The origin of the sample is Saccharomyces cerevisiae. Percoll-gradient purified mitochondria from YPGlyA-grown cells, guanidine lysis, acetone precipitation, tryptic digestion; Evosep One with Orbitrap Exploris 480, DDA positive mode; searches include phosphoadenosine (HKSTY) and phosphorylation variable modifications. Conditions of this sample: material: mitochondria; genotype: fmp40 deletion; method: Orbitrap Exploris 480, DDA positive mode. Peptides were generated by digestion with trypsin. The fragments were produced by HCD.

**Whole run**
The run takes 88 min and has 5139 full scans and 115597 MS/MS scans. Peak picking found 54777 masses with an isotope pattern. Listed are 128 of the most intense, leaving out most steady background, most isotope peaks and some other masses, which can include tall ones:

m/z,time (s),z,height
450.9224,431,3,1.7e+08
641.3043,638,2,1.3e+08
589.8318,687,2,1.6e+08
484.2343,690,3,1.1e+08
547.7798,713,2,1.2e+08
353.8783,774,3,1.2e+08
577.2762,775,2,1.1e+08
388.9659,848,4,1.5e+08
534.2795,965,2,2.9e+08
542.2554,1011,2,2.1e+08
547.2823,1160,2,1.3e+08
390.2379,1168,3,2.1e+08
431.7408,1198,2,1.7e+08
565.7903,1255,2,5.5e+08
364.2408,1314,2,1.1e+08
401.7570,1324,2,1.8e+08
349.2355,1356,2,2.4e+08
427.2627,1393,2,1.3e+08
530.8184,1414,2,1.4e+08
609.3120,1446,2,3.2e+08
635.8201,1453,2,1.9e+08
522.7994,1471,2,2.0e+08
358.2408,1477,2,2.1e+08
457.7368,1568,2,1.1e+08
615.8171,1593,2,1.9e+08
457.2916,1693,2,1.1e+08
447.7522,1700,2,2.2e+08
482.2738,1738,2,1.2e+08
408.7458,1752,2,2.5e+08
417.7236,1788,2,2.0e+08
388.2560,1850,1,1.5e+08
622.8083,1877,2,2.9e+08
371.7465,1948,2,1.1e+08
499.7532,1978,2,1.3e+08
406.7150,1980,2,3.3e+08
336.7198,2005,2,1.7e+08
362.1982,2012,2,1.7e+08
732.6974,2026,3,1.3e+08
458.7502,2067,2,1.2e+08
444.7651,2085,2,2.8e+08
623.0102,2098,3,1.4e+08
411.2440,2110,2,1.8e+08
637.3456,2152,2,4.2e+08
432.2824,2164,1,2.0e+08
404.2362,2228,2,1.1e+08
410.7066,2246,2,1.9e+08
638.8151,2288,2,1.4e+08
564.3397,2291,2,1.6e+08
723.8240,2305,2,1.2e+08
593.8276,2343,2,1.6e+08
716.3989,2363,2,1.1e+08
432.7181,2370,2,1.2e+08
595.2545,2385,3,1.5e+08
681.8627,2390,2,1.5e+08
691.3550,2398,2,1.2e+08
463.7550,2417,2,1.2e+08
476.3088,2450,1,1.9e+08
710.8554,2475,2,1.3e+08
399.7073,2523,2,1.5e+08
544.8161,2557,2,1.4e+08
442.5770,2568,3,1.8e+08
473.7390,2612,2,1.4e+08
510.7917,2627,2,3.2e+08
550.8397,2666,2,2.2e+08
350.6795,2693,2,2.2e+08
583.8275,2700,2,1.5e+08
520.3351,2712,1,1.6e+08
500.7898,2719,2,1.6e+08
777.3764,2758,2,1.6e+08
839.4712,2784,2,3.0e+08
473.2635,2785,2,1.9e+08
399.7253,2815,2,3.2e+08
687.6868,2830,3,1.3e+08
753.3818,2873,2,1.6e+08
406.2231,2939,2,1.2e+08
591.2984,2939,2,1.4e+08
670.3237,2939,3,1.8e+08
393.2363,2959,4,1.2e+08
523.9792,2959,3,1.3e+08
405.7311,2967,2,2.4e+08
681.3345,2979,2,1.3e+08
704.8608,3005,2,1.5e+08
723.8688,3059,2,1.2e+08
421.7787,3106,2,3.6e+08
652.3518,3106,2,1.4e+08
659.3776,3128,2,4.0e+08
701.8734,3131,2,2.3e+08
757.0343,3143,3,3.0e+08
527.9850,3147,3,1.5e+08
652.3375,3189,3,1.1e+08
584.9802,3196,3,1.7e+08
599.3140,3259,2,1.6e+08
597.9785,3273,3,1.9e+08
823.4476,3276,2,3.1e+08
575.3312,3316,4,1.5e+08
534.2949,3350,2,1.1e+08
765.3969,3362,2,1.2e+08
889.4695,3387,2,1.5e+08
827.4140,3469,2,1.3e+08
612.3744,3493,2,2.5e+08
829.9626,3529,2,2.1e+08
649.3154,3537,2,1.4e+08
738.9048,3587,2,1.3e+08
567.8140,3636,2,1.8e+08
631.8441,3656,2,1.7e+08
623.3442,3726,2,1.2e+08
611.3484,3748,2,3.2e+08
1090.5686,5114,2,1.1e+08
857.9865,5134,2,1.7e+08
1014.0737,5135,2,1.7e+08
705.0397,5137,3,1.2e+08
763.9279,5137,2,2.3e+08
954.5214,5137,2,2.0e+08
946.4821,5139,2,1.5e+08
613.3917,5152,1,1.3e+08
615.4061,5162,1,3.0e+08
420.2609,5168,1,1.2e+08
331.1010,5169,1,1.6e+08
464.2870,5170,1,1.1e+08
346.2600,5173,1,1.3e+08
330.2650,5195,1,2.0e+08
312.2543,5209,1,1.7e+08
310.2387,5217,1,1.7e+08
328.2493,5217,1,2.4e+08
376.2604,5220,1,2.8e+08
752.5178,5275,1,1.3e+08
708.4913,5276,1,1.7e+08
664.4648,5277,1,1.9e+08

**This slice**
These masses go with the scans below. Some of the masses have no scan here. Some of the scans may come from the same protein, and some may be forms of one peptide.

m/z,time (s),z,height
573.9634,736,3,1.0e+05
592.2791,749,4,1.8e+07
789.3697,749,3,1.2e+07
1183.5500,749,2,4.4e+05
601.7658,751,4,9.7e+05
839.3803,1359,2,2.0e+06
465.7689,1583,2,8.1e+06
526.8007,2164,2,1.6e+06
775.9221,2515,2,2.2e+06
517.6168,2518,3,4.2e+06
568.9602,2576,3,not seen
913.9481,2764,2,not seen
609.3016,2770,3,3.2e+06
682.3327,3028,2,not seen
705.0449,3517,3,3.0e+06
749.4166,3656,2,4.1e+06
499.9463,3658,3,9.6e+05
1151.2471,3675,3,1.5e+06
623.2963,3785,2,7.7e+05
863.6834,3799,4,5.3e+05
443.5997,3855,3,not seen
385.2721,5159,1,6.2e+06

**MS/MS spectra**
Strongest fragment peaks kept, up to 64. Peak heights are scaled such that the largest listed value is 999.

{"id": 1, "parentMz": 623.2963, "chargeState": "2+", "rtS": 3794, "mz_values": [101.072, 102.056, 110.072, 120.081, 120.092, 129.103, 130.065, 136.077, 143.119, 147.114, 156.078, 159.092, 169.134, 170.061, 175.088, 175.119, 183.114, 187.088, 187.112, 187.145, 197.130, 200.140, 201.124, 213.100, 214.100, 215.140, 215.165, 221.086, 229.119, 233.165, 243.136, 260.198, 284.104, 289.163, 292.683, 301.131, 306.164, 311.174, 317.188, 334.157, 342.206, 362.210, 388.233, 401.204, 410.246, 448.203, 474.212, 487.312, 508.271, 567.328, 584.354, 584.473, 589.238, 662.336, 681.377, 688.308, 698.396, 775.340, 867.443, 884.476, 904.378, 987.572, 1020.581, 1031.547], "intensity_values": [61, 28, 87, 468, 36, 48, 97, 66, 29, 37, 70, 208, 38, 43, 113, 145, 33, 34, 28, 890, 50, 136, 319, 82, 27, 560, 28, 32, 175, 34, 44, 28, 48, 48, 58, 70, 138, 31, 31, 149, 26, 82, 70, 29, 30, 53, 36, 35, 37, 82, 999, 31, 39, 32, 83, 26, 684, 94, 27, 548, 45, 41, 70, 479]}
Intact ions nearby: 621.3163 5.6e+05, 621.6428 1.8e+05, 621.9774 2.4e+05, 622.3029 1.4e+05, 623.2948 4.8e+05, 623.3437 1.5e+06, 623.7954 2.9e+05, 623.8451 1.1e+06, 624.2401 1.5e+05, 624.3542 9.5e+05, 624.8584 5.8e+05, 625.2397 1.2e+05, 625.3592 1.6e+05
Candidate peptides:
- DLLESVDNFGH (85%)
Identified fragments: 102.06 = immonium E, 110.07 = immonium H, 120.08 = immonium F, 156.08 = y_1, 201.12 = a_2, 213.10 = y_2, 214.10 = y_2 13C, 229.12 = b_2, 342.21 = b_3, 474.21 = y_4, 589.24 = y_5, 688.31 = y_6, 775.34 = y_7, 904.38 = y_8

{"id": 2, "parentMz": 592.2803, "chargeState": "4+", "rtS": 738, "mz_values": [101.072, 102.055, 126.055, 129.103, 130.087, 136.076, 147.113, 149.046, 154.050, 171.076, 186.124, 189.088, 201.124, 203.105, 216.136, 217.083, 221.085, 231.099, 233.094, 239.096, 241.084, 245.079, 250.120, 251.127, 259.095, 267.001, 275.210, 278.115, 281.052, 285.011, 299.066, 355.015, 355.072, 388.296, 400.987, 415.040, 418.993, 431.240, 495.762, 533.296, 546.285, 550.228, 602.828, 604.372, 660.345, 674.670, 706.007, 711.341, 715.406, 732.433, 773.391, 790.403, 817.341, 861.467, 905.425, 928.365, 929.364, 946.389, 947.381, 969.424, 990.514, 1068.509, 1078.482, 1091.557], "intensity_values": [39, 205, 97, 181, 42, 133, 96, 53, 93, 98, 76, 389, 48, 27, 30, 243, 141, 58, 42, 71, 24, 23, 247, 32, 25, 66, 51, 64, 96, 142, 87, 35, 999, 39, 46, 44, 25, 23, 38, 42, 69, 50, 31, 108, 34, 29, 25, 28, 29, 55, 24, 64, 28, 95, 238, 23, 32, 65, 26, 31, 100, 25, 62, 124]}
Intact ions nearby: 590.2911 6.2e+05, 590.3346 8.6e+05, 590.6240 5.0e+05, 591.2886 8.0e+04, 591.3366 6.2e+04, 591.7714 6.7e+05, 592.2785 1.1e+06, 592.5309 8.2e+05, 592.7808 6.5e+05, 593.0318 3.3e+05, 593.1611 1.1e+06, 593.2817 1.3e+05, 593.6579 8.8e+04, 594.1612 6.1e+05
Candidate peptides:
- SEESKENNEDLTEEQSEIKK (99%)
Identified fragments: 101.07 = immonium Q, 102.06 = immonium E, 129.10 = y_1-H2O, 130.09 = y_1-NH3, 147.11 = y_1, 189.09 = a_2, 217.08 = b_2, 275.21 = y_2, 388.30 = y_3, 431.24 = y_7 2+, 495.76 = y_8 2+, 546.29 = y_9 2+, 602.83 = y_10 2+, 604.37 = y_5, 660.35 = y_11 2+, 715.41 = y_6-NH3, 732.43 = y_6, 861.47 = y_7, 990.51 = y_8, 1091.56 = y_9

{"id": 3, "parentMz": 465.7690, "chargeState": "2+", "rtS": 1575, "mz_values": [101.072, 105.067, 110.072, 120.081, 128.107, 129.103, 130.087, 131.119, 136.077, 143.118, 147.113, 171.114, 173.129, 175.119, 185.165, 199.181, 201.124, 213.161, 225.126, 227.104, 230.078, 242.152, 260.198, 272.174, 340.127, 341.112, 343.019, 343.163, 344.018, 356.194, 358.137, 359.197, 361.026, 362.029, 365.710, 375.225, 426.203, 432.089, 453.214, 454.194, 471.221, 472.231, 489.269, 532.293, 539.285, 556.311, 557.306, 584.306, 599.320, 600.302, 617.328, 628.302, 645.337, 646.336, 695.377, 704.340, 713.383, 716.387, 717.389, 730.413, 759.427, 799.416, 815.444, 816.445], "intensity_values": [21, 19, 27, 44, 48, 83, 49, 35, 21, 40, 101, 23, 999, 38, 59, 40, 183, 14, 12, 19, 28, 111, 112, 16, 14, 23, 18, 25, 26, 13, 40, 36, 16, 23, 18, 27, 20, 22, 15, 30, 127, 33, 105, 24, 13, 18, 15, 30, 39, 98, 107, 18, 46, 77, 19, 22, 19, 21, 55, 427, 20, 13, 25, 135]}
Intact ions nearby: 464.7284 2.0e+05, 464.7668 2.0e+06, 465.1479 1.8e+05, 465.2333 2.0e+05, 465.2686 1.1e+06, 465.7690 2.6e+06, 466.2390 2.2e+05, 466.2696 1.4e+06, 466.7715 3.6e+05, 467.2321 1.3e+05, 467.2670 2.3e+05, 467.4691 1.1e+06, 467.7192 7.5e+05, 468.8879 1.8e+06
Candidate peptides:
- SILQNDIK (99%)
Identified fragments: 101.07 = immonium Q, 129.10 = y_1-H2O, 130.09 = y_1-NH3, 147.11 = y_1, 173.13 = a_2, 201.12 = b_2, 230.08 = internal-ND, 242.15 = internal-LQ, 260.20 = y_2, 343.16 = internal-NDI, 356.19 = internal-LQN, 358.14 = internal-QND, 365.71 = y_6 2+, 375.23 = y_3, 471.22 = internal-LQND, 489.27 = y_4, 539.29 = b_5-NH3, 556.31 = b_5, 599.32 = y_5-H2O, 600.30 = y_5-NH3, 617.33 = y_5, 713.38 = y_6-NH3, 730.41 = y_6

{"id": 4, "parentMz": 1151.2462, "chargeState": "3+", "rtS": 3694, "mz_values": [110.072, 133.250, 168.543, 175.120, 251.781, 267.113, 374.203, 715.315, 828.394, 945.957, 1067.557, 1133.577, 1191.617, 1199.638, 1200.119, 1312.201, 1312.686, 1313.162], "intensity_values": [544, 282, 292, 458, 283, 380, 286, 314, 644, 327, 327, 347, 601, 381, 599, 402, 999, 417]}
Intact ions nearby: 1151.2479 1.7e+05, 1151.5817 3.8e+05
Candidate peptides:
- HEATFELPQPDKEPGTVFHVQQLGFTLNDR picked at isotope +1 (50%)
- HEATFELPQ(+0.98)PDKEPGTVFHVQQLGFTLNDR (5%)
Either deamidation, or the instrument picked a heavier isotope.
Identified fragments, assuming the first: 110.07 = immonium H, 175.12 = y_1, 267.11 = b_2, 374.20 = y_6-H2O 2+, 715.32 = b_6, 828.39 = b_7, 1191.62 = y_10, 1199.64 = y_21 2+

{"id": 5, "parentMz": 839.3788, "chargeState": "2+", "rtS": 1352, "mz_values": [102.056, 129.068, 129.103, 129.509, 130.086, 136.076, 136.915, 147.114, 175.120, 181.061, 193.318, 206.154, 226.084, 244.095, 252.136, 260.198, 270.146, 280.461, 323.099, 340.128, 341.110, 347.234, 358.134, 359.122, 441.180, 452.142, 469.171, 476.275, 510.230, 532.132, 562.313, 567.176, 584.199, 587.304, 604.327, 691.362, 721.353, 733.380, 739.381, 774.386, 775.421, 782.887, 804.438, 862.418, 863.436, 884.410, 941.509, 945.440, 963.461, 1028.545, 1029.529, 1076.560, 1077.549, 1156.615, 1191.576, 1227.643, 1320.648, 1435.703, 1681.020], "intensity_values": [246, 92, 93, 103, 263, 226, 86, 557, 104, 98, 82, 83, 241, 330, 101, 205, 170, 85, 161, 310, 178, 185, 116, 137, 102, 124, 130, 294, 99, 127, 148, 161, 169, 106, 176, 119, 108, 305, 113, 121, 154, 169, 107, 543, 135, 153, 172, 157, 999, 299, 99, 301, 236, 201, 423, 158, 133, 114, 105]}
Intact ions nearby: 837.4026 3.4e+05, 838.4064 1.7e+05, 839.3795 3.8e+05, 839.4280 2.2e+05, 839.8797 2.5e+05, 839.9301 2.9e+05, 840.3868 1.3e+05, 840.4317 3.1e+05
Candidate peptides:
- ENNEDLTEEQSEIK (99%)
Identified fragments: 102.06 = a_1, 129.10 = y_1-H2O, 130.09 = y_1-NH3, 147.11 = y_1, 226.08 = b_2-H2O, 244.10 = b_2, 260.20 = y_2, 340.13 = b_3-H2O, 341.11 = b_3-NH3, 358.13 = b_3, 359.12 = internal-NED, 469.17 = b_4-H2O, 476.28 = y_4, 584.20 = b_5-H2O, 587.30 = y_5-NH3, 604.33 = y_5, 733.38 = y_6, 862.42 = y_7, 945.44 = y_8-H2O, 963.46 = y_8, 1076.56 = y_9, 1191.58 = y_10

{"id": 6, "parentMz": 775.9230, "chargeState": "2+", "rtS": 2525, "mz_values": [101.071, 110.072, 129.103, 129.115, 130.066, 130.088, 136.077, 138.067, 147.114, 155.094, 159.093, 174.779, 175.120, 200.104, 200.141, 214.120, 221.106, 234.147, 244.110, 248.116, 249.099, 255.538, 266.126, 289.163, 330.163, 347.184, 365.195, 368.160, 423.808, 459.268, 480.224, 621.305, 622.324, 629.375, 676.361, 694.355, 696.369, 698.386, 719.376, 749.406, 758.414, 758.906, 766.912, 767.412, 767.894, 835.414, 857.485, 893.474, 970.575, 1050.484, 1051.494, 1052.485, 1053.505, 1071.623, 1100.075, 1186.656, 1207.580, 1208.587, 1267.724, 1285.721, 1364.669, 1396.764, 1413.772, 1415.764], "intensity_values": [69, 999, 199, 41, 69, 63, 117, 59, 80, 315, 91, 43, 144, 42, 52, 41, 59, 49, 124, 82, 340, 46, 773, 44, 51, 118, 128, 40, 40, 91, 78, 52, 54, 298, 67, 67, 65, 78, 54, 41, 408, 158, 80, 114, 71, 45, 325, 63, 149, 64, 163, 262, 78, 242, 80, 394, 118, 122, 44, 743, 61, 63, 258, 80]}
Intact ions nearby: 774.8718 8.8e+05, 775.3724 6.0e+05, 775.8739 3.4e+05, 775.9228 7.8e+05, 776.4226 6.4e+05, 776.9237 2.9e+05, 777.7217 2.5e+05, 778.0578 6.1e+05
Candidate peptides:
- HQVDTIVEGIGLNR (99%)
Identified fragments: 101.07 = immonium Q, 110.07 = immonium H, 129.12 = immonium R, 175.12 = y_1, 248.12 = b_2-H2O, 249.10 = b_2-NH3, 266.13 = b_2, 289.16 = y_2, 347.18 = b_3-H2O, 365.20 = b_3, 459.27 = y_4, 480.22 = b_4, 629.38 = y_6, 694.36 = b_6, 698.39 = y_13-H2O 2+, 758.41 = y_7, 766.91 = prec-H2O 2+, 767.41 = prec-NH3 2+, 857.49 = y_8, 970.58 = y_9, 1071.62 = y_10, 1186.66 = y_11, 1267.72 = y_12-H2O, 1285.72 = y_12, 1396.76 = y_13-NH3, 1413.77 = y_13

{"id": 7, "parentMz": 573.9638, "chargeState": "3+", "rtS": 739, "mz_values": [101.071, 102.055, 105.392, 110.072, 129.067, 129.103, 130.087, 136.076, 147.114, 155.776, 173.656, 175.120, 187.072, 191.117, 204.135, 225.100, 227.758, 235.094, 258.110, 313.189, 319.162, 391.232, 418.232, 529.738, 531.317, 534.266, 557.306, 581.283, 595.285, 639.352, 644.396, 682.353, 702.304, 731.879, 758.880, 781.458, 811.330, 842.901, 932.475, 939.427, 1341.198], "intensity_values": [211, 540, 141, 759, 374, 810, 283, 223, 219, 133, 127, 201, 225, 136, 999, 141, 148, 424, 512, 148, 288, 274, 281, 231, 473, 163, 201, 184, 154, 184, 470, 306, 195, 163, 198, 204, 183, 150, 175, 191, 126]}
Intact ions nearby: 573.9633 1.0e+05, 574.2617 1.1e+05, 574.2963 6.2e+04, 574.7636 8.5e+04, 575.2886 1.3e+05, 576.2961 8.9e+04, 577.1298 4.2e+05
Candidate peptides:
- AGEVSHDDKHIIVDGK (99%)
Identified fragments: 101.07 = a_2, 102.06 = immonium E, 110.07 = immonium H, 129.07 = b_2, 129.10 = y_1-H2O, 130.09 = y_1-NH3, 147.11 = y_1, 187.07 = internal-GE, 204.14 = y_2, 225.10 = internal-SH, 258.11 = b_3, 319.16 = y_3, 391.23 = y_7 2+, 418.23 = y_4, 529.74 = b_10-H2O 2+, 531.32 = y_5, 595.29 = b_11 2+, 644.40 = y_6, 682.35 = y_12 2+, 731.88 = y_13 2+, 758.88 = b_14 2+, 781.46 = y_7, 811.33 = b_8, 939.43 = b_9

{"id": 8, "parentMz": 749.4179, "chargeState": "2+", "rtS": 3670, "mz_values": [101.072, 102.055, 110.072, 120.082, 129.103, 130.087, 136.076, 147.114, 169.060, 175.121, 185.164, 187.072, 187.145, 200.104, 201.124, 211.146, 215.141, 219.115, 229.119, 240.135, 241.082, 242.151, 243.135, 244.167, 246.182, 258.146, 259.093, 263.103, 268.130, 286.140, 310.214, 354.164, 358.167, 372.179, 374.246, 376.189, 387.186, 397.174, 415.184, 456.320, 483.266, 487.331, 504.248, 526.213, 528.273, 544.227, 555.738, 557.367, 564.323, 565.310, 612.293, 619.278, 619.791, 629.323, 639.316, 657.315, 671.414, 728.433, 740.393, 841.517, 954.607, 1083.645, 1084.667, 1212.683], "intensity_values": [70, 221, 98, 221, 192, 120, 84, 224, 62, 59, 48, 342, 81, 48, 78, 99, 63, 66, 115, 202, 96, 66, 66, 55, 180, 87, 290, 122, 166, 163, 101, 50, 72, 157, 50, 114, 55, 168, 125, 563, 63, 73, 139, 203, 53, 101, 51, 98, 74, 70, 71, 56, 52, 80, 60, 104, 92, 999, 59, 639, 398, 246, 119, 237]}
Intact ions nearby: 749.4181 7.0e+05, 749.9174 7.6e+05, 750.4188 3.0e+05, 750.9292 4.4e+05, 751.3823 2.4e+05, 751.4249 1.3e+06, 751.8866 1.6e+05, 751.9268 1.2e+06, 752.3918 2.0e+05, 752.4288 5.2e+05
Candidate peptides:
- EGVEELIGNTPLVK (99%)
Identified fragments: 102.06 = a_1, 129.10 = y_1-H2O, 130.09 = y_1-NH3, 147.11 = y_1, 169.06 = b_2-H2O, 187.07 = b_2, 201.12 = internal-VE-CO, 211.15 = internal-PL, 215.14 = internal-EL-CO, 229.12 = internal-VE, 241.08 = internal-EE-H2O, 243.14 = internal-EL, 246.18 = y_2, 258.15 = a_3, 259.09 = internal-EE, 268.13 = b_3-H2O, 286.14 = b_3, 310.21 = internal-PLV, 354.16 = internal-EEL-H2O, 372.18 = internal-EEL, 387.19 = a_4, 397.17 = b_4-H2O, 415.18 = b_4, 456.32 = y_4, 526.21 = b_5-H2O, 544.23 = b_5, 557.37 = y_5, 657.32 = b_6, 671.41 = y_6, 728.43 = y_7, 841.52 = y_8, 954.61 = y_9, 1083.65 = y_10, 1212.68 = y_11

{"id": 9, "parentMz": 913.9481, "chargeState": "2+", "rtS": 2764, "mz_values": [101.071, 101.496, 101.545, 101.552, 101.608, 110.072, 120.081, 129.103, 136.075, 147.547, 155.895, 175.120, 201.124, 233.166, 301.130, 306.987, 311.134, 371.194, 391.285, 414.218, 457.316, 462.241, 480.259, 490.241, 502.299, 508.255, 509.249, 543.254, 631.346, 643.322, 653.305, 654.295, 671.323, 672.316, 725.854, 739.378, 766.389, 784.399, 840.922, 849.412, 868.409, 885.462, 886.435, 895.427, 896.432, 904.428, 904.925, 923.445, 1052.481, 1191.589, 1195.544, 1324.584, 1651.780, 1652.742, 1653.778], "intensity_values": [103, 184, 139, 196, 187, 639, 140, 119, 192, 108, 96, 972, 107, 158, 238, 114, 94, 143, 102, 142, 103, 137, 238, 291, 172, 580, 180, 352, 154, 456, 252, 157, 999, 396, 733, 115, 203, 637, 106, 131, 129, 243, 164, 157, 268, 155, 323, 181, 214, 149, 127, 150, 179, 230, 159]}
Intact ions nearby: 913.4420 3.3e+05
Candidate peptides:
- FLDNQREYEELVDR picked at isotope +1 (85%)
Identified fragments: 101.07 = immonium Q, 120.08 = immonium F, 136.08 = immonium Y, 175.12 = y_1, 233.17 = a_2, 502.30 = y_4, 631.35 = y_5, 725.85 = y_11 2+, 904.43 = prec-H2O 2+, 904.93 = prec-NH3 2+, 923.45 = y_7, 1052.48 = y_8, 1195.54 = b_9, 1324.58 = b_10, 1651.78 = b_13

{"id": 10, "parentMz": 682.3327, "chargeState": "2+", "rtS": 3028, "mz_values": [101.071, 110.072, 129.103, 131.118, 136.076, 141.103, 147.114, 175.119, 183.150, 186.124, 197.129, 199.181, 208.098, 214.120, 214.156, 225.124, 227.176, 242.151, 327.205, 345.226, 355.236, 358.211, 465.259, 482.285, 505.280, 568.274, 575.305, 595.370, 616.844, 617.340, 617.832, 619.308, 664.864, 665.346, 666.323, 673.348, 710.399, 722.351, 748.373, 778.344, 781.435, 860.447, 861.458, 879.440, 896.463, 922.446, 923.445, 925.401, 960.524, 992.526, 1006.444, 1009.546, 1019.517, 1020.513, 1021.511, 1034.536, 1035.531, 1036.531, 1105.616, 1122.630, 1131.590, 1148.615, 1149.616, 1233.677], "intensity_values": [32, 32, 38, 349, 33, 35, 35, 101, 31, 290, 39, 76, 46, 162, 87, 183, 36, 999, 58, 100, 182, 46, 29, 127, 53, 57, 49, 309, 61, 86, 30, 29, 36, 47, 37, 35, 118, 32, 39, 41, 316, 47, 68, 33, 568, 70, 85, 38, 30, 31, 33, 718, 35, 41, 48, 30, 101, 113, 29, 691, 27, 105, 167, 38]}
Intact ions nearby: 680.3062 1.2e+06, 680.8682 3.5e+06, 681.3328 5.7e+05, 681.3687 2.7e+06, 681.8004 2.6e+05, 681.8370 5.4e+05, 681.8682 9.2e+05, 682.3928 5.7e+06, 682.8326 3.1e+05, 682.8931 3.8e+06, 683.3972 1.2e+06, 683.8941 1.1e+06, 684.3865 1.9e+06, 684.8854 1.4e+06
Candidate peptides: no confident match

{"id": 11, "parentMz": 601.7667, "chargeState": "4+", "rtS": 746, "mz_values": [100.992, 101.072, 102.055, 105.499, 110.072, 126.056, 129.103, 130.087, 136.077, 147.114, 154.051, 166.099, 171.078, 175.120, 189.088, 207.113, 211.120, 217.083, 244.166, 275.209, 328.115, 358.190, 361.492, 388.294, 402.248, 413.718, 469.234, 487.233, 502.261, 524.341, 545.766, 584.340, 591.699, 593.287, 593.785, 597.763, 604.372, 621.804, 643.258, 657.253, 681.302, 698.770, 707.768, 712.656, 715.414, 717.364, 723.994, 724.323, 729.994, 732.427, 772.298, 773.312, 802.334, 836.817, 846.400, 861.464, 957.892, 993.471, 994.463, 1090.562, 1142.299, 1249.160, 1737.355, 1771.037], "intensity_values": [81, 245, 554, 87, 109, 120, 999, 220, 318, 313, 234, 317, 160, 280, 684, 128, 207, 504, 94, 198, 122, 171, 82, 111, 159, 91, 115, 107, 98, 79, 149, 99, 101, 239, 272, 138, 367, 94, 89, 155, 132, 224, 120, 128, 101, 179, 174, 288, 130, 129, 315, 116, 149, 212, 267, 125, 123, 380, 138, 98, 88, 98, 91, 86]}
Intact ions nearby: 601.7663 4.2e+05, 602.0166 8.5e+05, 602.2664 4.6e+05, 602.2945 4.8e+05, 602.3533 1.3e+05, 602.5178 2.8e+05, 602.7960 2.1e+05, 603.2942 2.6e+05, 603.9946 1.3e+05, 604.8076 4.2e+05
Candidate peptides:
- SEESKENNEDLTEEQSEIKK plus a calcium ion in place of two protons (+37.947 Da), site not determined (40%)
Identified fragments: 101.07 = immonium Q, 102.06 = immonium E, 129.10 = y_1-H2O, 130.09 = y_1-NH3, 147.11 = y_1, 189.09 = a_2, 217.08 = b_2, 275.21 = y_2, 328.12 = b_3-H2O, 388.29 = y_3, 591.70 = b_10-H2O 2+, 604.37 = y_5, 657.25 = b_11 2+, 698.77 = b_12-H2O 2+, 707.77 = b_12 2+, 715.41 = y_6-NH3, 729.99 = y_18 3+, 732.43 = y_6, 772.30 = b_13 2+, 836.82 = b_14 2+, 861.46 = y_7

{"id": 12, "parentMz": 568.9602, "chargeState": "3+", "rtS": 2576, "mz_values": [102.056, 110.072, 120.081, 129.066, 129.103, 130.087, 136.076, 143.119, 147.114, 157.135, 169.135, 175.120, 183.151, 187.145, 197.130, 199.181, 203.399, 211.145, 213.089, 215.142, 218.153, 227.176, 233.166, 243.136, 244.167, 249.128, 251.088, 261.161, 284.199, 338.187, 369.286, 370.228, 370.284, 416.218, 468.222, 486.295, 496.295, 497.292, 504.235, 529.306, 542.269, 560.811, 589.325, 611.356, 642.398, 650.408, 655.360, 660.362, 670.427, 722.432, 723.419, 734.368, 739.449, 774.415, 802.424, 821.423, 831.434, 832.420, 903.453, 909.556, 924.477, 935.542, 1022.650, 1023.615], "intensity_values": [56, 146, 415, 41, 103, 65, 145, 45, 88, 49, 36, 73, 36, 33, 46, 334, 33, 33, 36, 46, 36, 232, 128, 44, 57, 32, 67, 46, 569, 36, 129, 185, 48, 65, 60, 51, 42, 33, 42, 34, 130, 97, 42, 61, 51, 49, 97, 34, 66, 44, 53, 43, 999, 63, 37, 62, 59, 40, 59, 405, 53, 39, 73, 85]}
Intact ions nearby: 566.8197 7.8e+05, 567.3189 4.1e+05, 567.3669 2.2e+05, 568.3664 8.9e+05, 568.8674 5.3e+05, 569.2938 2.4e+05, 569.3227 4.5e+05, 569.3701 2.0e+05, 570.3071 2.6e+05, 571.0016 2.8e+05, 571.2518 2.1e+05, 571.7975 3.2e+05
Candidate peptides:
- RQQELFENALEEAK (99%)
Identified fragments: 102.06 = immonium E, 120.08 = immonium F, 129.10 = y_1-H2O, 130.09 = y_1-NH3, 147.11 = y_1, 218.15 = y_2, 542.27 = b_4, 589.33 = y_5, 655.36 = b_5, 660.36 = y_6, 774.42 = y_7, 802.42 = b_6, 903.45 = y_8

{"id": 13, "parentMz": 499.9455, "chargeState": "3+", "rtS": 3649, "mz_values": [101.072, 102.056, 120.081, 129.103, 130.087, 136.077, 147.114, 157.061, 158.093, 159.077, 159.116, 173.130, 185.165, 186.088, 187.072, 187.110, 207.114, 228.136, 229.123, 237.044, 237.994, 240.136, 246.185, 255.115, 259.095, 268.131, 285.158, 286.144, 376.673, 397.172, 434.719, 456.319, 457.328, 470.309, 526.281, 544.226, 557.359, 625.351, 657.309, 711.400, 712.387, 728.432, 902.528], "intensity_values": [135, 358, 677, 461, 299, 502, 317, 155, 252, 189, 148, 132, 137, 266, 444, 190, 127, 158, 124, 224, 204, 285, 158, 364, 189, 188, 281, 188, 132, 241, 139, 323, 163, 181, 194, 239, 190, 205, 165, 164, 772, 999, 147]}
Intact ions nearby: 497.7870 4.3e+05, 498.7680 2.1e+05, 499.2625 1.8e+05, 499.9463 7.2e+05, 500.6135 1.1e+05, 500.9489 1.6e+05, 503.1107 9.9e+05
Same neutral mass as scan 8, in a different charge state and at about the same time. Shared peaks include that scan's b_3, b_5, b_6, y_1, y_2, y_4, y_5 and y_7.
Candidate peptides:
- EGVEELIGNTPLVK (99%)
Identified fragments: 102.06 = a_1, 129.10 = y_1-H2O, 130.09 = y_1-NH3, 147.11 = y_1, 159.08 = a_2, 187.07 = b_2, 246.19 = y_2, 268.13 = b_3-H2O, 285.16 = internal-IGN, 286.14 = b_3, 397.17 = b_4-H2O, 456.32 = y_4, 544.23 = b_5, 557.36 = y_5, 657.31 = b_6, 711.40 = y_7-NH3, 728.43 = y_7

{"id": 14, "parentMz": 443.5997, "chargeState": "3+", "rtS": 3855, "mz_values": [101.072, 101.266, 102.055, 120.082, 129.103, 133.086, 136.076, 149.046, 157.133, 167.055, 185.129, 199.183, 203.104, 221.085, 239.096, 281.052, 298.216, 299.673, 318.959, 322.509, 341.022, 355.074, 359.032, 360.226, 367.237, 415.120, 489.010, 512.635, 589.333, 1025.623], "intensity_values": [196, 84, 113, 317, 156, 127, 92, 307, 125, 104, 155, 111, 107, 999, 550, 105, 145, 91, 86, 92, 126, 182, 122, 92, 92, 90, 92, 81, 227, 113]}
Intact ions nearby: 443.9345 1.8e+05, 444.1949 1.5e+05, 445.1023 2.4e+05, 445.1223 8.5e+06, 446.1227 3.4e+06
Candidate peptides:
- LALLESLGATVNK (90%)
Identified fragments: 102.06 = immonium E, 129.10 = y_1-H2O, 157.13 = a_2, 185.13 = b_2, 298.22 = b_3, 360.23 = y_3, 589.33 = y_6

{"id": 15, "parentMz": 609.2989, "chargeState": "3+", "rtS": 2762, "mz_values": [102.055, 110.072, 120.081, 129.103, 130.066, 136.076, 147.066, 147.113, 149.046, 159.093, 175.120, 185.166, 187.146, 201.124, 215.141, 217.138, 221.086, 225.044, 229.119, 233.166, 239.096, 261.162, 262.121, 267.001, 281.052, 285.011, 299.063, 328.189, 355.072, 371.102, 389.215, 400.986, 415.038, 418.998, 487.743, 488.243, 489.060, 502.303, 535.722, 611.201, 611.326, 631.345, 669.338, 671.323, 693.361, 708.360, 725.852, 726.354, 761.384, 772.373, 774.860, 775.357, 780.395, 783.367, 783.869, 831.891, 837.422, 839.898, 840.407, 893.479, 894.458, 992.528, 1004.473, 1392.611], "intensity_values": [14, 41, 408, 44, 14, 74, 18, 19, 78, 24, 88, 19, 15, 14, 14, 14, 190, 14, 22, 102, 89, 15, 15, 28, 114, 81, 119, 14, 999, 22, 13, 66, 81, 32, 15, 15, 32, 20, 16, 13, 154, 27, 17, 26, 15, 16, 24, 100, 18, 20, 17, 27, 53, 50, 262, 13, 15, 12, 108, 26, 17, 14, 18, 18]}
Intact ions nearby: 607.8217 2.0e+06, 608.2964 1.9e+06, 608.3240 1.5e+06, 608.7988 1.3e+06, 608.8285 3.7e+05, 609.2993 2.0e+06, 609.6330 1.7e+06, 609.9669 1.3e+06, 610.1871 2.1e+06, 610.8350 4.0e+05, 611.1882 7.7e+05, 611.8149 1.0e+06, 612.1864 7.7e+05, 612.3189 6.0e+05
Candidate peptides:
- FLDNQREYEELVDR (99%)
Identified fragments: 102.06 = immonium E, 120.08 = immonium F, 136.08 = immonium Y, 175.12 = y_1, 233.17 = a_2, 261.16 = b_2, 328.19 = internal-LVD, 389.22 = y_3, 502.30 = y_4, 631.35 = y_5, 725.85 = y_11 2+, 774.86 = y_12-NH3 2+, 775.36 = y_12-NH3 2+ 13C, 783.37 = y_12 2+, 839.90 = y_13 2+

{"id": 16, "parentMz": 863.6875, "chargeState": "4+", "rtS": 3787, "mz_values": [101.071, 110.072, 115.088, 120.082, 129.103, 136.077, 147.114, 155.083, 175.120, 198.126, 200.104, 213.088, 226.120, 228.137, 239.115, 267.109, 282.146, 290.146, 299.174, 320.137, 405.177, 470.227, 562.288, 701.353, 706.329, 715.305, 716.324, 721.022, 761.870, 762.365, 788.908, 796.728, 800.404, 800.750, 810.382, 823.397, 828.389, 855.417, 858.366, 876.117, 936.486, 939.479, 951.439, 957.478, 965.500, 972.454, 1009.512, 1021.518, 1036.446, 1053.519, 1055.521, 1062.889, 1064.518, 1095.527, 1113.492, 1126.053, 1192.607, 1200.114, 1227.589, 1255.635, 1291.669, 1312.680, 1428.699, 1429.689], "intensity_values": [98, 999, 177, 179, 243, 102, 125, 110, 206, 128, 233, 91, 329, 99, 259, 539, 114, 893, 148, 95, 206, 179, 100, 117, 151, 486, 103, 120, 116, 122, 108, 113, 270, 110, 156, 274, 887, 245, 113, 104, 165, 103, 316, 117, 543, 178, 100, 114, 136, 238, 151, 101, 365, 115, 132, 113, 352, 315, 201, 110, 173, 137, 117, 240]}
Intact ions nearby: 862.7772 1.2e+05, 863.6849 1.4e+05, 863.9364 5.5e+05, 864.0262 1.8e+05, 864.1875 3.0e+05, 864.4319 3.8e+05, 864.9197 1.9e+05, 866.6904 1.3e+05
Candidate peptides:
- HEATFELPQPDKEPGTVFHVQQLGFTLN(+0.98)DR (99%)
Identified fragments: 101.07 = immonium Q, 110.07 = immonium H, 120.08 = immonium F, 155.08 = internal-PG, 175.12 = y_1, 198.13 = internal-PQ-CO, 213.09 = internal-PD, 226.12 = internal-PQ, 228.14 = internal-VQ, 239.12 = a_2, 267.11 = b_2, 290.15 = y_2, 299.17 = internal-QLG, 320.14 = b_3-H2O, 405.18 = y_3, 470.23 = internal-PDKE, 715.31 = b_6, 721.02 = b_19 3+, 761.87 = b_13 2+, 796.73 = b_21 3+, 800.40 = y_21 3+, 810.38 = b_14 2+, 823.40 = y_7, 828.39 = b_7, 936.49 = y_8, 965.50 = y_17 2+, 1021.52 = y_18-NH3 2+, 1053.52 = b_9, 1064.52 = y_9, 1192.61 = y_10, 1200.11 = y_21 2+, 1255.64 = y_22-NH3 2+, 1291.67 = y_11, 1312.68 = y_23 2+, 1428.70 = y_12

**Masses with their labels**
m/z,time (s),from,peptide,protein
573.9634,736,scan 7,AGEVSHDDKHIIVDGK,TDH3
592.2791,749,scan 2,SEESKENNEDLTEEQSEIKK,MGE1
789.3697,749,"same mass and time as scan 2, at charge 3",SEESKENNEDLTEEQSEIKK,MGE1
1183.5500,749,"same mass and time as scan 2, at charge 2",SEESKENNEDLTEEQSEIKK,MGE1
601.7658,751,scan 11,SEESKENNEDLTEEQSEIKK + a calcium ion in place of two protons (+37.947 Da) (site open) (only a guess),"MGE1, if the peptide is right"
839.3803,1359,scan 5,ENNEDLTEEQSEIK,MGE1
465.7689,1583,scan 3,SILQNDIK,FMC1
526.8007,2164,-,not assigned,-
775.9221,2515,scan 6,HQVDTIVEGIGLNR,MCY1
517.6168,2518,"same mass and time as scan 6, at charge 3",HQVDTIVEGIGLNR,MCY1
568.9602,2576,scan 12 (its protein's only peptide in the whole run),RQQELFENALEEAK,PGA2 (rests on one peptide)
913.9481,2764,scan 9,FLDNQREYEELVDR picked at isotope +1,FMC1
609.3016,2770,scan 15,FLDNQREYEELVDR,FMC1
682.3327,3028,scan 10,not assigned,-
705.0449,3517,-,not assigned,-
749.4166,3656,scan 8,EGVEELIGNTPLVK,MCY1
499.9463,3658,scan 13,EGVEELIGNTPLVK,MCY1
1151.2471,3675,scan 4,HEATFELPQPDKEPGTVFHVQQLGFTLNDR picked at isotope +1 (uncertain),"MGE1, if the peptide is right"
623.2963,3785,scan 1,DLLESVDNFGH,MGE1
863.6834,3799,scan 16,HEATFELPQPDKEPGTVFHVQQLGFTLN(+0.98)DR,MGE1
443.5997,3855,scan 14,LALLESLGATVNK,MCY1
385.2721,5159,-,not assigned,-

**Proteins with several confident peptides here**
- Scans 1, 2, 5 and 16: 4 peptides of GrpE protein homolog, mitochondrial (MGE1, P38523). These scans cover residues 50-69, 120-130 and 184-213 of its 228 residues. Scans 4 and 11 may belong here too.
- Scans 3, 9 and 15: 2 peptides of ATP synthase assembly factor FMC1, mitochondrial (FMC1, P40491). These scans cover residues 85-92 and 116-129 of its 155 residues.
- Scans 6, 8, 13 and 14: 3 peptides of Putative mitochondrial cysteine synthase (MCY1, P53206). These scans cover residues 47-60, 147-159 and 284-297 of its 393 residues.